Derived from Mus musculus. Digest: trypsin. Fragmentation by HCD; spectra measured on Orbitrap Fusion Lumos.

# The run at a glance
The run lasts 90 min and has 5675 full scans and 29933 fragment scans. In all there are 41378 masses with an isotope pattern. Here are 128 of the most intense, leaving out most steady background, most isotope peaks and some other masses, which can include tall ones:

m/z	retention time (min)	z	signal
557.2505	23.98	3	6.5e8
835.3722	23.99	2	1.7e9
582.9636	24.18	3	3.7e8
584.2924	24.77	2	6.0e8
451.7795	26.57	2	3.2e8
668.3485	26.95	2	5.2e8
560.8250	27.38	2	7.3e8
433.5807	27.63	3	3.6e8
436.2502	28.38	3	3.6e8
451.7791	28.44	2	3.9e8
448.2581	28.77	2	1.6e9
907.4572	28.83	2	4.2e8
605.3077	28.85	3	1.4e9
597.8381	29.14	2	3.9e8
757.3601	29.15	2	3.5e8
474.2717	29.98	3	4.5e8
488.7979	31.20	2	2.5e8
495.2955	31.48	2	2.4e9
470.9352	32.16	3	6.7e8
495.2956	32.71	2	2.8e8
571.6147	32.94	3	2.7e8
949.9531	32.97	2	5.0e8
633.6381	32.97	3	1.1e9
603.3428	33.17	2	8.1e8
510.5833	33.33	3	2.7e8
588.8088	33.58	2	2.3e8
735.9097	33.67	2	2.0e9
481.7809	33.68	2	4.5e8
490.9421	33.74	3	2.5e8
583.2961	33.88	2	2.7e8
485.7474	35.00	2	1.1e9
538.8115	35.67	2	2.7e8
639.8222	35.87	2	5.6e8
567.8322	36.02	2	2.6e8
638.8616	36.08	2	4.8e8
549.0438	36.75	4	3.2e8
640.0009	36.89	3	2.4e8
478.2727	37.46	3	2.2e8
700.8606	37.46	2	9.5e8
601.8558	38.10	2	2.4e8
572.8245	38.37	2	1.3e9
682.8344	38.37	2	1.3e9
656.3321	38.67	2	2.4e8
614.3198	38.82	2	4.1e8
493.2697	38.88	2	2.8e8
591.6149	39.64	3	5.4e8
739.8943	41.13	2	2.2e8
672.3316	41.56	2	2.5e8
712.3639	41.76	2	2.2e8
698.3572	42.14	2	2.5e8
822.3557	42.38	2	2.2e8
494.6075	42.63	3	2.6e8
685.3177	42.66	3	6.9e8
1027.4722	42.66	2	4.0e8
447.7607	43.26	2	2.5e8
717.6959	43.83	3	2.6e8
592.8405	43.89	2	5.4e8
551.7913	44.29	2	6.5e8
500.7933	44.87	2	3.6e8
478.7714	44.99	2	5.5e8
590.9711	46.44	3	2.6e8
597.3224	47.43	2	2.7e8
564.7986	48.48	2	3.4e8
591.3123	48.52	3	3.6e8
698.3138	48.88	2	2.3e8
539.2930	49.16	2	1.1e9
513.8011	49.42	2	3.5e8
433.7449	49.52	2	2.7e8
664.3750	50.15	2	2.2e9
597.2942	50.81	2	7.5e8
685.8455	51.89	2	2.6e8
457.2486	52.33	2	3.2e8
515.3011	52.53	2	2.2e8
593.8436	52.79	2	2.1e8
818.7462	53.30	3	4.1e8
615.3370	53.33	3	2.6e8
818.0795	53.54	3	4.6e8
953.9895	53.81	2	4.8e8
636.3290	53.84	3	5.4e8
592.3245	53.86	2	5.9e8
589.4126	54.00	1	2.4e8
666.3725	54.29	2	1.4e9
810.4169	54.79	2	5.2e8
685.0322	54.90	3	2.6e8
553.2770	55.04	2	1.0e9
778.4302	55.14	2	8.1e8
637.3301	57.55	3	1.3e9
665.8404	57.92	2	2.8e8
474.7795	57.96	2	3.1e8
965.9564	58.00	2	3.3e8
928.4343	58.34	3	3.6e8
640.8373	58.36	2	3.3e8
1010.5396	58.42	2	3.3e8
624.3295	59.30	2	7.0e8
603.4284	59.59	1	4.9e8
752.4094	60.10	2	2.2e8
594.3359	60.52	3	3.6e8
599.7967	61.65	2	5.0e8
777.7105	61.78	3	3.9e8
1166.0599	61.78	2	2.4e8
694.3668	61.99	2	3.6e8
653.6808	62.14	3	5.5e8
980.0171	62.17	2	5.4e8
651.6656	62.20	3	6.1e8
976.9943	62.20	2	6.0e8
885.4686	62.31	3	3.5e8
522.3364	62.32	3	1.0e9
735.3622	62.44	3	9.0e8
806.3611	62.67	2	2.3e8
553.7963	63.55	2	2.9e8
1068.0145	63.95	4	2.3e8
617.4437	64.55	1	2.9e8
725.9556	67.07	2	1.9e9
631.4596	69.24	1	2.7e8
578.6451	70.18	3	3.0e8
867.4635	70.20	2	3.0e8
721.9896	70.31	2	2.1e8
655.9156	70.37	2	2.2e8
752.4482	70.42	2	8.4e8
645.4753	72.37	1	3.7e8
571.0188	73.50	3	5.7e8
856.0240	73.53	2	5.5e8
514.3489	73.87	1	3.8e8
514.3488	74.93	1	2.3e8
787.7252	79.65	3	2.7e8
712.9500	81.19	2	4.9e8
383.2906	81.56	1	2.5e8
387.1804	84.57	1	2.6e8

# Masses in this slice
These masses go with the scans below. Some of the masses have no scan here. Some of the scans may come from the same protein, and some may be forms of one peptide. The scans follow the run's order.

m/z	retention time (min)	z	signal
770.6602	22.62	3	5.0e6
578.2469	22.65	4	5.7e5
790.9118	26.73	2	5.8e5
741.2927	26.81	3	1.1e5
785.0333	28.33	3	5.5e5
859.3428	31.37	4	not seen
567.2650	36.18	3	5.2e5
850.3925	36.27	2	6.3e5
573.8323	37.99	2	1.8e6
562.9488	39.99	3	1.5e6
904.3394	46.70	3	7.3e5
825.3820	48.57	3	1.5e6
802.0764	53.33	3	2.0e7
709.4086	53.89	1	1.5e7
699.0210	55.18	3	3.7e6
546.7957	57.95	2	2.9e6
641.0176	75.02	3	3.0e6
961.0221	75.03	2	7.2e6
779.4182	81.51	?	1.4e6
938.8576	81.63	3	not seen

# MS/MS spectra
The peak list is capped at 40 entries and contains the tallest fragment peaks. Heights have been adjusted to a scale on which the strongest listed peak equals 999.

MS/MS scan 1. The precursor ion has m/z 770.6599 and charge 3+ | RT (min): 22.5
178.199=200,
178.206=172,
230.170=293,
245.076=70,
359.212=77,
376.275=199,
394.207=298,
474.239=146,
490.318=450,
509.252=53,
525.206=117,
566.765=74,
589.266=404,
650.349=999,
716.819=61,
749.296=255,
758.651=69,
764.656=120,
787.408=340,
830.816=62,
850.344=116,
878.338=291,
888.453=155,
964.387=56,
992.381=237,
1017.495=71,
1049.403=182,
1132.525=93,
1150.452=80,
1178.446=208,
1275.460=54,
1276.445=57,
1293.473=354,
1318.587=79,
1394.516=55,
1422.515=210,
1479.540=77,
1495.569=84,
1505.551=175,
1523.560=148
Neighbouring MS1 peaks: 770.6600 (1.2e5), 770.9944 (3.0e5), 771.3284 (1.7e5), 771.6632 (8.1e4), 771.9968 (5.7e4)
Peak identities: 376.275 (y1 +K[+229.1629]); 490.318 (y2 +N); 650.349 (y3 +C[+57.0215]); 787.408 (y4 +H); 394.207 (y4 2+); 888.453 (y5 +T); 1017.495 (y6 +E); 509.252 (y6 2+); 1132.525 (y7 +D); 566.765 (y7 2+); 1318.587 (y9 +GE); 716.819 (y10 2+ +N); 359.212 (b1 +[+229.1629]-E); 474.239 (b2 +D); 589.266 (b3 +D); 749.296 (b4 +C[+57.0215]); 878.338 (b5 +E); 992.381 (b6 +N); 1049.403 (b7 +G); 1178.446 (b8 +E); 1293.473 (b9 +D); 1422.515 (b10 +E); 1523.560 (b11 +T); 830.816 (b12 2+ +H); 1275.460 (b9-H2O); 1276.445 (b9-NH3); 1505.551 (b11-H2O); 850.344 (a5); 964.387 (a6); 1150.452 (a8); 1394.516 (a10); 1495.569 (a11); 764.656 (prec-H2O 3+); 245.076 (internal ED); 230.170 (intact tag)
Peptide call: [+229.1629]-EDDC[+57.0215]ENGEDETHC[+57.0215]NK[+229.1629]
P(correct): 0.99
Alternative assignments: none
Source protein: Prolow-density lipoprotein receptor-related protein 1 (Lrp1, Q91ZX7)

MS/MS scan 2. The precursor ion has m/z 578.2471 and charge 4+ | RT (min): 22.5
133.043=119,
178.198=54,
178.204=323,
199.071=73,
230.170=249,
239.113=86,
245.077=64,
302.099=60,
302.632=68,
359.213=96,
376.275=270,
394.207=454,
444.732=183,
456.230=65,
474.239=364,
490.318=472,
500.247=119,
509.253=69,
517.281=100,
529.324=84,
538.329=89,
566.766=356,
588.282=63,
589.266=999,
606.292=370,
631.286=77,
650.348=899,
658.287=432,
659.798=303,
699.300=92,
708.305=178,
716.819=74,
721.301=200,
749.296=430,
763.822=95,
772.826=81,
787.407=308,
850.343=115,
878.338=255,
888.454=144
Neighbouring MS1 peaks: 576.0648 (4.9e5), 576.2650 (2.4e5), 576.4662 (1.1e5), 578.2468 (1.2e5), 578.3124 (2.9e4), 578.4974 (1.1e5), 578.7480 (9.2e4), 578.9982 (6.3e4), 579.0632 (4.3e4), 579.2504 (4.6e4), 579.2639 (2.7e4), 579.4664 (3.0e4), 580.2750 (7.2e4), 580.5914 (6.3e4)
The same neutral mass as scan 1, at another charge and at about the same time. The peaks in common include that scan's y2, y3, y4, y4 2+, y5, y6 2+, y7 2+ and y10 2+.
Peak identities: 376.275 (y1 +K[+229.1629]); 490.318 (y2 +N); 650.348 (y3 +C[+57.0215]); 787.407 (y4 +H); 394.207 (y4 2+); 888.454 (y5 +T); 444.732 (y5 2+); 509.253 (y6 2+ +E); 566.766 (y7 2+ +D); 631.286 (y8 2+ +E); 659.798 (y9 2+ +G); 716.819 (y10 2+ +N); 359.213 (b1 +[+229.1629]-E); 474.239 (b2 +D); 589.266 (b3 +D); 749.296 (b4 +C[+57.0215]); 878.338 (b5 +E); 500.247 (y6-H2O 2+); 708.305 (y10-NH3 2+); 772.826 (y11-NH3 2+); 456.230 (b2-H2O); 721.301 (a4); 850.343 (a5); 239.113 (internal TH); 245.077 (internal ED); 302.099 (internal GED); 133.043 (imm C(cam)); 230.170 (intact tag)
Peptide call: [+229.1629]-EDDC[+57.0215]ENGEDETHC[+57.0215]NK[+229.1629]
P(correct): 0.99
Alternative assignments: none
Source protein: Prolow-density lipoprotein receptor-related protein 1 (Lrp1, Q91ZX7)

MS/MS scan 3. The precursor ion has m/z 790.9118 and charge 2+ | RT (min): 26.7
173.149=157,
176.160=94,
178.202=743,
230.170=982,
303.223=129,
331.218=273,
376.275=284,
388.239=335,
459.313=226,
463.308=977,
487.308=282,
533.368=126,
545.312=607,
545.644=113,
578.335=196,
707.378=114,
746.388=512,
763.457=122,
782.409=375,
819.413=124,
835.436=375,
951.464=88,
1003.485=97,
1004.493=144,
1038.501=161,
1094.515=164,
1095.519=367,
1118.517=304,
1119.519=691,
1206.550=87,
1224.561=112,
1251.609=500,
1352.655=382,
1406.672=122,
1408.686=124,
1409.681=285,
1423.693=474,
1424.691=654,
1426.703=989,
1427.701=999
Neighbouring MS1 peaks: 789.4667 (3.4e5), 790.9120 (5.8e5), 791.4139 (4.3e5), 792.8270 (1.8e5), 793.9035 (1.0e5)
Peak identities: 376.275 (y1 +K[+229.1629]); 463.308 (y2 +S); 578.335 (y3 +D); 707.378 (y4 +E); 835.436 (y5 +Q); 1094.515 (y8 +GSD); 331.218 (b1 +[+229.1629]-T); 388.239 (b2 +G); 487.308 (b3 +V); 746.388 (b6 +GSD); 1003.485 (b8 +QE); 1118.517 (b9 +D); 303.223 (a1); 459.313 (a3); 230.170 (intact tag)
Peptide call: [+229.1629]-TGVGSDQEDSK[+229.1629]
P(correct): 0.99
Alternative assignments: none
Source protein: Nuclear factor 1 C-type (Nfic, P70255)

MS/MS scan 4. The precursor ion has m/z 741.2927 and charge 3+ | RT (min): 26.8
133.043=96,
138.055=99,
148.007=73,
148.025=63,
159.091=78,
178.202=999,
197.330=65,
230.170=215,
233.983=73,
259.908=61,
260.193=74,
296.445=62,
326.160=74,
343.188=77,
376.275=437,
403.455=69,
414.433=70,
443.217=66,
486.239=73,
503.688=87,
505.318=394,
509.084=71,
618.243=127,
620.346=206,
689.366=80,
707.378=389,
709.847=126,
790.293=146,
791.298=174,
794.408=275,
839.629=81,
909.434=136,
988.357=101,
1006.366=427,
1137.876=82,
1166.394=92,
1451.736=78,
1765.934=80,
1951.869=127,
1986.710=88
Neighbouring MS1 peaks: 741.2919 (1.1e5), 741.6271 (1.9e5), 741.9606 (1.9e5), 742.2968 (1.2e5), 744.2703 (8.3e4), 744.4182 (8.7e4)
Peak identities: 376.275 (y1 +K[+229.1629]); 505.318 (y2 +E); 620.346 (y3 +D); 707.378 (y4 +S); 794.408 (y5 +S); 909.434 (y6 +D); 343.188 (b2 +WR); 618.243 (b4 +C[+57.0215]D); 790.293 (b6 +GD); 1006.366 (b8 +TD); 503.688 (b8 2+); 1166.394 (b9 +C[+57.0215]); 689.366 (y4-H2O); 326.160 (b2-NH3); 988.357 (b8-H2O); 133.043 (imm C(cam)); 159.091 (imm W); 230.170 (intact tag)
Peptide call: WRC[+57.0215]DGDTDC[+57.0215]M[+15.9949]DSSDEK[+229.1629]
P(correct): 0.99
Alternative assignments: none
Source protein: Prolow-density lipoprotein receptor-related protein 1 (Lrp1, Q91ZX7)

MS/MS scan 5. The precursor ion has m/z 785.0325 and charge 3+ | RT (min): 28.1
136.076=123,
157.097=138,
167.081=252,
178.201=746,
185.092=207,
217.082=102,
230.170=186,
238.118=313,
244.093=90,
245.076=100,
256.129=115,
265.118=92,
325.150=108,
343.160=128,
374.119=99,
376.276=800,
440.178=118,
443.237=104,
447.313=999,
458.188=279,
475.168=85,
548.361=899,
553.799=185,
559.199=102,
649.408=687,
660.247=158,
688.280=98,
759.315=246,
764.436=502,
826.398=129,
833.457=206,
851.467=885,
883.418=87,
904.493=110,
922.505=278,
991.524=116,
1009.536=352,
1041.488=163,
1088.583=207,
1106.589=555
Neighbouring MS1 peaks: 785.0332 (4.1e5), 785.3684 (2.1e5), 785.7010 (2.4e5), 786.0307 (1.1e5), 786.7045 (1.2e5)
Peak identities: 376.276 (y1 +K[+229.1629]); 447.313 (y2 +A); 548.361 (y3 +T); 649.408 (y4 +T); 764.436 (y5 +D); 851.467 (y6 +S); 922.505 (y7 +A); 1009.536 (y8 +S); 1106.589 (y9 +P); 553.799 (y9 2+); 688.280 (b6); 759.315 (b7 +A); 833.457 (y6-H2O); 904.493 (y7-H2O); 991.524 (y8-H2O); 1088.583 (y9-H2O); 157.097 (internal PS-CO); 167.081 (internal PS-H2O); 185.092 (internal PS); 217.082 (internal TD); 238.118 (internal APS-H2O); 244.093 (internal EN); 245.076 (internal DE); 256.129 (internal APS); 343.160 (internal PSAS); 374.119 (internal DEE); 458.188 (internal PSASD); 475.168 (internal TDEE); 230.170 (intact tag)
Peptide call: VTDEENASSGADAPSASDTTAK[+229.1629]
P(correct): 0.99
Alternative assignments: none
Source protein: E3 SUMO-protein ligase RanBP2 (Ranbp2, Q9ERU9)

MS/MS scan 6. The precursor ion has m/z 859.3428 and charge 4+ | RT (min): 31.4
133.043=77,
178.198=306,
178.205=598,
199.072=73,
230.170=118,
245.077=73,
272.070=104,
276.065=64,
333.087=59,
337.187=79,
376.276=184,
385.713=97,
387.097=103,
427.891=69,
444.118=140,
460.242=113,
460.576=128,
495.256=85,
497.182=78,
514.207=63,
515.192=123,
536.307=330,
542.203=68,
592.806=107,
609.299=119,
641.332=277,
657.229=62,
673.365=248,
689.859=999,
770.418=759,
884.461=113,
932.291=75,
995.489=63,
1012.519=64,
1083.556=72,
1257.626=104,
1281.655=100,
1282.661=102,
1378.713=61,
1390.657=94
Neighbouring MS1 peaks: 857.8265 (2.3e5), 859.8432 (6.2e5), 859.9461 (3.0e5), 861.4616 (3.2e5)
Peak identities: 376.276 (y1 +K[+229.1629]); 536.307 (y2 +C[+57.0215]); 673.365 (y3 +H); 337.187 (y3 2+); 770.418 (y4 +P); 385.713 (y4 2+); 884.461 (y5 +N); 1012.519 (y6 +Q); 1083.556 (y7 +A); 592.806 (y8 2+ +T); 1281.655 (y9 +P); 641.332 (y9 2+); 427.891 (y9 3+); 1378.713 (y10 +P); 689.859 (y10 2+); 460.242 (y10 3+); 995.489 (y6-NH3); 272.070 (b2-NH3); 387.097 (b3-NH3); 444.118 (b4-NH3); 542.203 (b5-H2O); 657.229 (b6-H2O); 932.291 (b8-NH3); 245.077 (internal DE); 276.065 (internal C[+57.0215]D); 333.087 (internal C[+57.0215]DG); 495.256 (internal PPTAQ); 609.299 (internal PPTAQN); 133.043 (imm C(cam)); 230.170 (intact tag); 460.576 (y10 3+ iso1); 1282.661 (y9 iso1)
Peptide call: QC[+57.0215]DGVDNC[+57.0215]GDGTDEEDC[+57.0215]EPPTAQNPHC[+57.0215]K[+229.1629]
P(correct): 0.90
Alternative assignments: none
Source protein: Prolow-density lipoprotein receptor-related protein 1 (Lrp1, Q91ZX7)

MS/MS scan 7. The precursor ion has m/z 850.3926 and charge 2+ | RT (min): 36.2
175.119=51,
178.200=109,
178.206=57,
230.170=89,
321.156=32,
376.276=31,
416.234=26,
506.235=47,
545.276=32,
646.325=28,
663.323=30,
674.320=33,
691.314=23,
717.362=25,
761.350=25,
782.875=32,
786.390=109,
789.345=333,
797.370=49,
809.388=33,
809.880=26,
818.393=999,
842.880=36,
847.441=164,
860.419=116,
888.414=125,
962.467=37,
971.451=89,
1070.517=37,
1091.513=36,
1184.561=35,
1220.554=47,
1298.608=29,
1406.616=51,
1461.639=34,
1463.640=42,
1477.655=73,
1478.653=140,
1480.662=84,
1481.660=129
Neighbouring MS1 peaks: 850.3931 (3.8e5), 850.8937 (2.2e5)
Peak identities: 175.119 (y1 +R); 416.234 (b2 +[+229.1629]-GE); 545.276 (b3 +E); 674.320 (b4 +E); 789.345 (b5 +D); 888.414 (b6 +V); 321.156 (y2-NH3); 847.441 (y7-CH4SO); 962.467 (y8-CH4SO); 1091.513 (y9-CH4SO); 1220.554 (y10-CH4SO); 971.451 (b7-CH4SO); 1070.517 (b8-CH4SO); 1184.561 (b9-CH4SO); 1298.608 (b10-CH4SO); 646.325 (a4); 761.350 (a5); 860.419 (a6); 818.393 (prec-CH4SO 2+); 230.170 (intact tag)
Peptide call: [+229.1629]-GEEEDVM[+15.9949]VNNYR
P(correct): 0.99
Alternative assignments: none
Source protein: Carbonic anhydrase 5A, mitochondrial (Ca5a, P23589)

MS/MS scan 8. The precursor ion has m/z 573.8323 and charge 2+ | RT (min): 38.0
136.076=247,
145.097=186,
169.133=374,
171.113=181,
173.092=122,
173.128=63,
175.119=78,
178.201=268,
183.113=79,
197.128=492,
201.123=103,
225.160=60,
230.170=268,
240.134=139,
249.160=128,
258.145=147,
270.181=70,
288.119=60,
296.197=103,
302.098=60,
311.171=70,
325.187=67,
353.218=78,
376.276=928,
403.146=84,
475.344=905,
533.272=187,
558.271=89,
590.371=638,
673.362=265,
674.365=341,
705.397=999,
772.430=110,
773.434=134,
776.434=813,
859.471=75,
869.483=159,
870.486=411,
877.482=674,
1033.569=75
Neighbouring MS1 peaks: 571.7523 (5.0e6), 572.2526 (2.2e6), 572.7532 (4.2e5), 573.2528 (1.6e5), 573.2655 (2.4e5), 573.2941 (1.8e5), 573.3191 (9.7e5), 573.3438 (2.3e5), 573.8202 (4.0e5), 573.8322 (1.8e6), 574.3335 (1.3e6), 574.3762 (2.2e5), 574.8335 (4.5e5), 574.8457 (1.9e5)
Peak identities: 376.276 (y1 +K[+229.1629]); 475.344 (y2 +V); 590.371 (y3 +D); 705.397 (y4 +D); 776.434 (y5 +A); 877.482 (y6 +T); 1033.569 (y8 +GV); 171.113 (b2 +LG); 270.181 (b3 +V); 859.471 (y6-H2O); 353.218 (b4-H2O); 145.097 (internal TA-CO); 173.092 (internal TA); 173.128 (internal VT-CO); 183.113 (internal VT-H2O); 201.123 (internal VT); 240.134 (internal GVT-H2O); 258.145 (internal GVT); 288.119 (internal TAD); 302.098 (internal ADD); 403.146 (internal TADD); 230.170 (intact tag)
Peptide call: LGVTADDVK[+229.1629]
P(correct): 0.99
Alternative assignments: none
Source protein: Malate dehydrogenase, cytoplasmic (Mdh1, P14152)

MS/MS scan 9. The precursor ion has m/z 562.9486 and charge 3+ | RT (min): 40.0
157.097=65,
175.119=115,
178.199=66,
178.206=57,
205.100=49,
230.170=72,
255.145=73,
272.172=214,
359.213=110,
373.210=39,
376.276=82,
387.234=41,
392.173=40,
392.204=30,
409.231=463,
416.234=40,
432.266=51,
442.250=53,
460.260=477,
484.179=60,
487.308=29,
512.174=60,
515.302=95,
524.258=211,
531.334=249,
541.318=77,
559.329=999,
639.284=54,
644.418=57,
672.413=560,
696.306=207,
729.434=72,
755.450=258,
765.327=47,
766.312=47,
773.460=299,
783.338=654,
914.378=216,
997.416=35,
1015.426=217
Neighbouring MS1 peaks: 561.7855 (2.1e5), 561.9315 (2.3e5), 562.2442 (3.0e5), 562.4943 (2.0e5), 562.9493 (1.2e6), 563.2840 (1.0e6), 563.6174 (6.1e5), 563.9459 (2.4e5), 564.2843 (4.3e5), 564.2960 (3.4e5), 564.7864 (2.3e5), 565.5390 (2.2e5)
Peak identities: 175.119 (y1 +R); 272.172 (y2 +P); 409.231 (y3 +H); 524.258 (y4 +D); 639.284 (y5 +D); 696.306 (y6 +G); 783.338 (y7 +S); 392.173 (y7 2+); 914.378 (y8 +M); 1015.426 (y9 +T); 359.213 (b1 +[+229.1629]-E); 460.260 (b2 +T); 559.329 (b3 +V); 672.413 (b4 +I); 773.460 (b5 +T); 255.145 (y2-NH3); 392.204 (y3-NH3); 765.327 (y7-H2O); 766.312 (y7-NH3); 997.416 (y9-H2O); 442.250 (b2-H2O); 541.318 (b3-H2O); 755.450 (b5-H2O); 432.266 (a2); 531.334 (a3); 644.418 (a4); 230.170 (intact tag)
Peptide call: [+229.1629]-ETVITMSGDDHPR
P(correct): 0.99
Alternative assignments: none
Source protein: Prolow-density lipoprotein receptor-related protein 1 (Lrp1, Q91ZX7)

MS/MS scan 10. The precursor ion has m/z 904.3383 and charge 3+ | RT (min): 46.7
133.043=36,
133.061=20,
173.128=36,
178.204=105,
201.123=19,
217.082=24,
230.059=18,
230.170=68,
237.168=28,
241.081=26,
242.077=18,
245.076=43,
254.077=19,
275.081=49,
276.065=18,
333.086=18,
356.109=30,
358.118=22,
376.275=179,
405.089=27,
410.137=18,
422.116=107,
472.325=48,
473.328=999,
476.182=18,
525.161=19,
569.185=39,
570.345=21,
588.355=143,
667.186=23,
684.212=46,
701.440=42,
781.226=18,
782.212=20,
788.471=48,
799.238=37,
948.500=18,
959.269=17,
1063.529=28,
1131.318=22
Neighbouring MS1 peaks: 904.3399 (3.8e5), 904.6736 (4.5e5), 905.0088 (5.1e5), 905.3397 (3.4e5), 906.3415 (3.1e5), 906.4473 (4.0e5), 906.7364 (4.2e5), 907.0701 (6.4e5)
Peak identities: 376.275 (y1 +K[+229.1629]); 473.328 (y2 +P); 237.168 (y2 2+); 588.355 (y3 +D); 701.440 (y4 +I); 788.471 (y5 +S); 948.500 (y6 +C[+57.0215]); 1063.529 (y7 +D); 275.081 (b2 +C[+57.0215]N); 422.116 (b3 +M[+15.9949]); 569.185 (b4 +F); 684.212 (b5 +D); 799.238 (b6 +D); 959.269 (b7 +C[+57.0215]); 1131.318 (b9 +GD); 570.345 (y3-H2O); 358.118 (b3-CH4SO); 405.089 (b3-NH3); 667.186 (b5-NH3); 781.226 (b6-H2O); 782.212 (b6-NH3); 133.043 (a1); 173.128 (internal SI-CO); 201.123 (internal SI); 217.082 (internal DE-CO); 245.076 (internal DE); 276.065 (internal DC[+57.0215]); 333.086 (internal DC[+57.0215]G); 410.137 (internal M[+15.9949]FD); 476.182 (internal DC[+57.0215]SI); 525.161 (internal M[+15.9949]FDD); 230.170 (intact tag)
Peptide call: C[+57.0215]NM[+15.9949]FDDC[+57.0215]GDGSDEEDC[+57.0215]SIDPK[+229.1629]
P(correct): 0.99
Alternative assignments: none
Source protein: Prolow-density lipoprotein receptor-related protein 1 (Lrp1, Q91ZX7)

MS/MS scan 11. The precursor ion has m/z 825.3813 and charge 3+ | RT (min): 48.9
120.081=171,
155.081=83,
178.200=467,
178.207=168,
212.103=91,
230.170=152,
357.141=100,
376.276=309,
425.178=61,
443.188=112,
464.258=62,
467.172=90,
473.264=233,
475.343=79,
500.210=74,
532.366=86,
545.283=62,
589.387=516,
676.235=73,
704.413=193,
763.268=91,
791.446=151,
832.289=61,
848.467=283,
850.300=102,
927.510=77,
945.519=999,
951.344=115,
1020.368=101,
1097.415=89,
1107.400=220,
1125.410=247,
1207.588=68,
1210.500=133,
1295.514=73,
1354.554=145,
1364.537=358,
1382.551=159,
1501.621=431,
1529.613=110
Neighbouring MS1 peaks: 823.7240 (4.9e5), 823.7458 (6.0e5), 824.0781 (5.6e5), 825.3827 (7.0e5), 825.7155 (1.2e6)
Peak identities: 376.276 (y1 +K[+229.1629]); 475.343 (y2 +V); 532.366 (y3 +G); 589.387 (y4 +G); 704.413 (y5 +D); 791.446 (y6 +S); 848.467 (y7 +G); 945.519 (y8 +P); 473.264 (y8 2+); 676.235 (b5); 763.268 (b6 +S); 850.300 (b7 +S); 951.344 (b8 +T); 1125.410 (b10 +SS); 1295.514 (b12 +LG); 1382.551 (b13 +S); 1529.613 (b14 +F); 927.510 (y8-H2O); 464.258 (y8-H2O 2+); 832.289 (b7-H2O); 467.172 (b8-H2O 2+); 1020.368 (b9-H2O); 1107.400 (b10-H2O); 1364.537 (b13-H2O); 1097.415 (a10); 1354.554 (a13); 1501.621 (a14); 155.081 (internal PG); 357.141 (internal PGSD); 120.081 (imm F); 230.170 (intact tag)
Peptide call: RDDEC[+57.0215]SSTSSLGSFPGSDGGVK[+229.1629]
P(correct): 0.99
Alternative assignments: none
Source protein: Ubiquitin carboxyl-terminal hydrolase 4 (Usp4, P35123)

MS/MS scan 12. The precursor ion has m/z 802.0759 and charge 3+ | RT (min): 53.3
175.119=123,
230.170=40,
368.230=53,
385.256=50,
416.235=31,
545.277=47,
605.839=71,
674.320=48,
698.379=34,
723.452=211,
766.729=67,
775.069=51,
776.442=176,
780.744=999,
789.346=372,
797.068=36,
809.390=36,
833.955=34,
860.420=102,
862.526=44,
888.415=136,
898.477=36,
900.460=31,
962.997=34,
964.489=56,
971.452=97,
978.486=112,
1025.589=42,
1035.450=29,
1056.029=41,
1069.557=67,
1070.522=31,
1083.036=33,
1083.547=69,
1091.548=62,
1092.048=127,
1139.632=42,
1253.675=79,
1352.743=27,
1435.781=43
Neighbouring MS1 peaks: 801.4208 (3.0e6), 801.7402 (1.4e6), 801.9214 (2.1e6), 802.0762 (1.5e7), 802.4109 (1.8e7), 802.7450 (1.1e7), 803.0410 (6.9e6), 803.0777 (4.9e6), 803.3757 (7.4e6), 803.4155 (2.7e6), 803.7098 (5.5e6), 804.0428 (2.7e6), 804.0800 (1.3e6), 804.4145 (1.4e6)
Compared with scan 7, this peptide measures about 704.44 Da heavier. The peaks in common include that scan's b2, b3, b4, b5, b6 and y1.
Peak identities: 175.119 (y1 +R); 385.256 (y3 +PL); 723.452 (y6 +PLQ); 416.235 (b2 +[+229.1629]-GE); 545.277 (b3 +E); 674.320 (b4 +E); 789.346 (b5 +D); 888.415 (b6 +V); 1035.450 (b7 +M[+15.9949]); 368.230 (y3-NH3); 862.526 (y7-NH3); 1025.589 (y8-NH3); 1139.632 (y9-NH3); 1253.675 (y10-NH3); 1352.743 (y11-NH3); 971.452 (b7-CH4SO); 1070.522 (b8-CH4SO); 860.420 (a6); 780.744 (prec-CH4SO 3+); 230.170 (intact tag)
Peptide call: [+229.1629]-GEEEDVM[+15.9949]VNNYRPLQPLR
P(correct): 0.99
Alternative assignments: none
Source protein: Carbonic anhydrase 5A, mitochondrial (Ca5a, P23589)

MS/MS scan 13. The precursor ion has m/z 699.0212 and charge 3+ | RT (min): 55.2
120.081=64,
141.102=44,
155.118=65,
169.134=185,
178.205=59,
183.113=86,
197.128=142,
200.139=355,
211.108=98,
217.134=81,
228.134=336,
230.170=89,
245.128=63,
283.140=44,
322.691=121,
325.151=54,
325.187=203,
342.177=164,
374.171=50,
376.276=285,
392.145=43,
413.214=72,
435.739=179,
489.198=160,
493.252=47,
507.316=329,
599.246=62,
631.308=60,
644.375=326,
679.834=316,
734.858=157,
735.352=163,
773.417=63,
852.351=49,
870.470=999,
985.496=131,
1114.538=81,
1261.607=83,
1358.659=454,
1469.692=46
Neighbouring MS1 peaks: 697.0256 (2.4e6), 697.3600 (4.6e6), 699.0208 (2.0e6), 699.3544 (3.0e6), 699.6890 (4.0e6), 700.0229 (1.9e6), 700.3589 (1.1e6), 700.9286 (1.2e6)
Peak identities: 376.276 (y1 +K[+229.1629]); 507.316 (y2 +M); 644.375 (y3 +H); 322.691 (y3 2+); 773.417 (y4 +E); 870.470 (y5 +P); 435.739 (y5 2+); 985.496 (y6 +D); 493.252 (y6 2+); 1114.538 (y7 +E); 1261.607 (y8 +F); 631.308 (y8 2+); 1358.659 (y9 +P); 679.834 (y9 2+); 228.134 (b2 +NL); 342.177 (b3 +N); 413.214 (b4 +A); 1469.692 (y10-NH3); 734.858 (y10-H2O 2+); 735.352 (y10-NH3 2+); 211.108 (b2-NH3); 325.151 (b3-NH3); 200.139 (a2); 169.134 (internal PV-CO); 197.128 (internal PV); 217.134 (internal PF-CO); 245.128 (internal PF); 283.140 (internal NAP); 325.187 (internal PVQ); 374.171 (internal PFE); 392.145 (internal FED); 489.198 (internal PFED); 120.081 (imm F); 230.170 (intact tag)
Peptide call: NLNAPVQPFEDPEHMK[+229.1629]
P(correct): 0.99
Alternative assignments: none
Source protein: Prolow-density lipoprotein receptor-related protein 1 (Lrp1, Q91ZX7)

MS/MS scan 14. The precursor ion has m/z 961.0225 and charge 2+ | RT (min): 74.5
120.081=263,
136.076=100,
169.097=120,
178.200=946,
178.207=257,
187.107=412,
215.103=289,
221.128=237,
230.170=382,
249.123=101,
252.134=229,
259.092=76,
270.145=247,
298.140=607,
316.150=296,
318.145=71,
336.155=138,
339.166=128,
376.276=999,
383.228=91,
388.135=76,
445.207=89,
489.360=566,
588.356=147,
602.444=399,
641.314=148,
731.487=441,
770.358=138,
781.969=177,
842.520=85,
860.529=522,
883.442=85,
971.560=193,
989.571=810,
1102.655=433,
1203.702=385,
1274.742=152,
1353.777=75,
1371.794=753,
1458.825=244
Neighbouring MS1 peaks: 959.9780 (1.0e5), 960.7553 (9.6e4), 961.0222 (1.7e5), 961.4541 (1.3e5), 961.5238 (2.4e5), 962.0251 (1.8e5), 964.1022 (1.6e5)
Peak identities: 376.276 (y1 +K[+229.1629]); 489.360 (y2 +I); 602.444 (y3 +L); 731.487 (y4 +E); 860.529 (y5 +E); 989.571 (y6 +E); 1102.655 (y7 +I); 1203.702 (y8 +T); 1274.742 (y9 +A); 1371.794 (y10 +P); 1458.825 (y11 +S); 215.103 (b2 +DV); 316.150 (b3 +T); 842.520 (y5-H2O); 971.560 (y6-H2O); 1353.777 (y10-H2O); 298.140 (b3-H2O); 445.207 (b4-H2O); 187.107 (a2); 169.097 (internal PA); 221.128 (internal TF-CO); 249.123 (internal TF); 252.134 (internal PAT-H2O); 259.092 (internal EE); 270.145 (internal PAT); 318.145 (internal TFS-H2O); 336.155 (internal TFS); 383.228 (internal PATI); 388.135 (internal EEE); 641.314 (internal PATIEE); 120.081 (imm F); 230.170 (intact tag)
Peptide call: DVTFSPATIEEELIK[+229.1629]
P(correct): 0.99
Alternative assignments: none
Source protein: Mesencephalic astrocyte-derived neurotrophic factor (Manf, Q9CXI5)

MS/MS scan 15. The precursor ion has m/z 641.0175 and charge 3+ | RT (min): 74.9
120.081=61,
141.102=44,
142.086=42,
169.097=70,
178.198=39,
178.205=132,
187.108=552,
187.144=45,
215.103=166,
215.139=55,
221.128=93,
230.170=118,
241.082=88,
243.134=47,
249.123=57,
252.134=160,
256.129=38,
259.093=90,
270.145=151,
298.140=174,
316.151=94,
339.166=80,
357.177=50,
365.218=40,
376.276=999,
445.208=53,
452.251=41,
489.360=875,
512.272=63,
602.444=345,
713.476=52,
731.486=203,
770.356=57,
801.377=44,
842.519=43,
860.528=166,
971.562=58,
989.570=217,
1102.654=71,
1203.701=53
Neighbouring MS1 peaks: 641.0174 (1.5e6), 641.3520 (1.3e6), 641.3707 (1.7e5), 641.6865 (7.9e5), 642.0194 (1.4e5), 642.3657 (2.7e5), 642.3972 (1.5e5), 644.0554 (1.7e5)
The same neutral mass as scan 14, in a different charge state and at about the same time. Shared peaks include scan 14's y1, y2, y3, y4, y5, y6, y7 and y8.
Peak identities: 376.276 (y1 +K[+229.1629]); 489.360 (y2 +I); 602.444 (y3 +L); 731.486 (y4 +E); 860.528 (y5 +E); 989.570 (y6 +E); 1102.654 (y7 +I); 1203.701 (y8 +T); 215.103 (b2 +DV); 316.151 (b3 +T); 713.476 (y4-H2O); 842.519 (y5-H2O); 971.562 (y6-H2O); 298.140 (b3-H2O); 445.208 (b4-H2O); 801.377 (b8-H2O); 187.108 (a2); 141.102 (internal PA-CO); 169.097 (internal PA); 187.144 (internal TI-CO); 215.139 (internal TI); 221.128 (internal TF-CO); 241.082 (internal EE-H2O); 243.134 (internal IE); 249.123 (internal TF); 252.134 (internal PAT-H2O); 256.129 (internal SPA); 259.093 (internal EE); 270.145 (internal PAT); 357.177 (internal SPAT); 512.272 (internal PATIE); 120.081 (imm F); 230.170 (intact tag)
Peptide call: DVTFSPATIEEELIK[+229.1629]
P(correct): 0.99
Alternative assignments: none
Source protein: Mesencephalic astrocyte-derived neurotrophic factor (Manf, Q9CXI5)

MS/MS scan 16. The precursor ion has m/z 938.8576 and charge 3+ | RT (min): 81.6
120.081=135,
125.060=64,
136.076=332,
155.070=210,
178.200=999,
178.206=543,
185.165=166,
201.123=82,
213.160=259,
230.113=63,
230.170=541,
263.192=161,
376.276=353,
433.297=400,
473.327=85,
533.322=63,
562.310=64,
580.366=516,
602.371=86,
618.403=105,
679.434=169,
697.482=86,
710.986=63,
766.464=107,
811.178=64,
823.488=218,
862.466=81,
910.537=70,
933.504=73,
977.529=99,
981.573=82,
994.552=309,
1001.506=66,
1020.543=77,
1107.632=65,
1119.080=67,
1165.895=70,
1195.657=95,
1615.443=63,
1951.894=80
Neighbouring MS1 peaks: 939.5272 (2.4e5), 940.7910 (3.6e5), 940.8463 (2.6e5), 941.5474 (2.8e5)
Peak identities: 376.276 (y1 +K[+229.1629]); 433.297 (y2 +G); 580.366 (y3 +F); 679.434 (y4 +V); 766.464 (y5 +S); 823.488 (y6 +G); 994.552 (y8 +GN); 1107.632 (y9 +I); 213.160 (b2 +VL); 910.537 (b10); 981.573 (b11 +A); 977.529 (y8-NH3); 185.165 (a2); 201.123 (internal VT); 230.113 (internal TGA); 120.081 (imm F); 136.076 (imm Y); 230.170 (intact tag)
Peptide call: VLVTGAAGQIAYSLLYSIGNGSVFGK[+229.1629]
P(correct): 0.90
Alternative assignments: none
Source protein: Malate dehydrogenase, cytoplasmic (Mdh1, P14152)

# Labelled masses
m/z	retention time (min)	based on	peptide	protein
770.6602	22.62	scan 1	[+229.1629]-EDDC[+57.0215]ENGEDETHC[+57.0215]NK[+229.1629]	Lrp1
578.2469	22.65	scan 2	[+229.1629]-EDDC[+57.0215]ENGEDETHC[+57.0215]NK[+229.1629]	Lrp1
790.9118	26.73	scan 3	[+229.1629]-TGVGSDQEDSK[+229.1629]	Nfic
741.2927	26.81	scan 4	WRC[+57.0215]DGDTDC[+57.0215]M[+15.9949]DSSDEK[+229.1629]	Lrp1
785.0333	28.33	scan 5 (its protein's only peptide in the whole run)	VTDEENASSGADAPSASDTTAK[+229.1629]	Ranbp2 (rests on one peptide)
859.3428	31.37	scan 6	QC[+57.0215]DGVDNC[+57.0215]GDGTDEEDC[+57.0215]EPPTAQNPHC[+57.0215]K[+229.1629]	Lrp1
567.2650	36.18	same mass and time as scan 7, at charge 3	[+229.1629]-GEEEDVM[+15.9949]VNNYR	Ca5a
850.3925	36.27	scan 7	[+229.1629]-GEEEDVM[+15.9949]VNNYR	Ca5a
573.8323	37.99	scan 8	LGVTADDVK[+229.1629]	Mdh1
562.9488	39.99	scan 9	[+229.1629]-ETVITMSGDDHPR	Lrp1
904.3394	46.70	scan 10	C[+57.0215]NM[+15.9949]FDDC[+57.0215]GDGSDEEDC[+57.0215]SIDPK[+229.1629]	Lrp1
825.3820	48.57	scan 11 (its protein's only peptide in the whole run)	RDDEC[+57.0215]SSTSSLGSFPGSDGGVK[+229.1629]	Usp4 (rests on one peptide)
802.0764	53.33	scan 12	[+229.1629]-GEEEDVM[+15.9949]VNNYRPLQPLR	Ca5a
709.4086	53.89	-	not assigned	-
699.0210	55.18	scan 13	NLNAPVQPFEDPEHMK[+229.1629]	Lrp1
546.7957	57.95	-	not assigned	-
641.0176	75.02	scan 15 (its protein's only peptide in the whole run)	DVTFSPATIEEELIK[+229.1629]	Manf (rests on one peptide)
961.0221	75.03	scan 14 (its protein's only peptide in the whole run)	DVTFSPATIEEELIK[+229.1629]	Manf (rests on one peptide)
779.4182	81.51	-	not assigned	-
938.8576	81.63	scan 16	VLVTGAAGQIAYSLLYSIGNGSVFGK[+229.1629]	Mdh1

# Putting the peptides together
- Scans 1, 2, 4, 6, 9, 10 and 13: 6 peptides of Prolow-density lipoprotein receptor-related protein 1 (Lrp1, Q91ZX7). These scans cover residues 1081-1096, 2220-2235, 2324-2336, 2719-2733, 3716-3743 and 3762-3782 of its 4545 residues.
- Scans 7 and 12: 2 peptides of Carbonic anhydrase 5A, mitochondrial (Ca5a, P23589). These scans cover residues 265-282 of its 299 residues.
- Scans 8 and 16: 2 peptides of Malate dehydrogenase, cytoplasmic (Mdh1, P14152). These scans cover residues 7-32 and 171-179 of its 334 residues.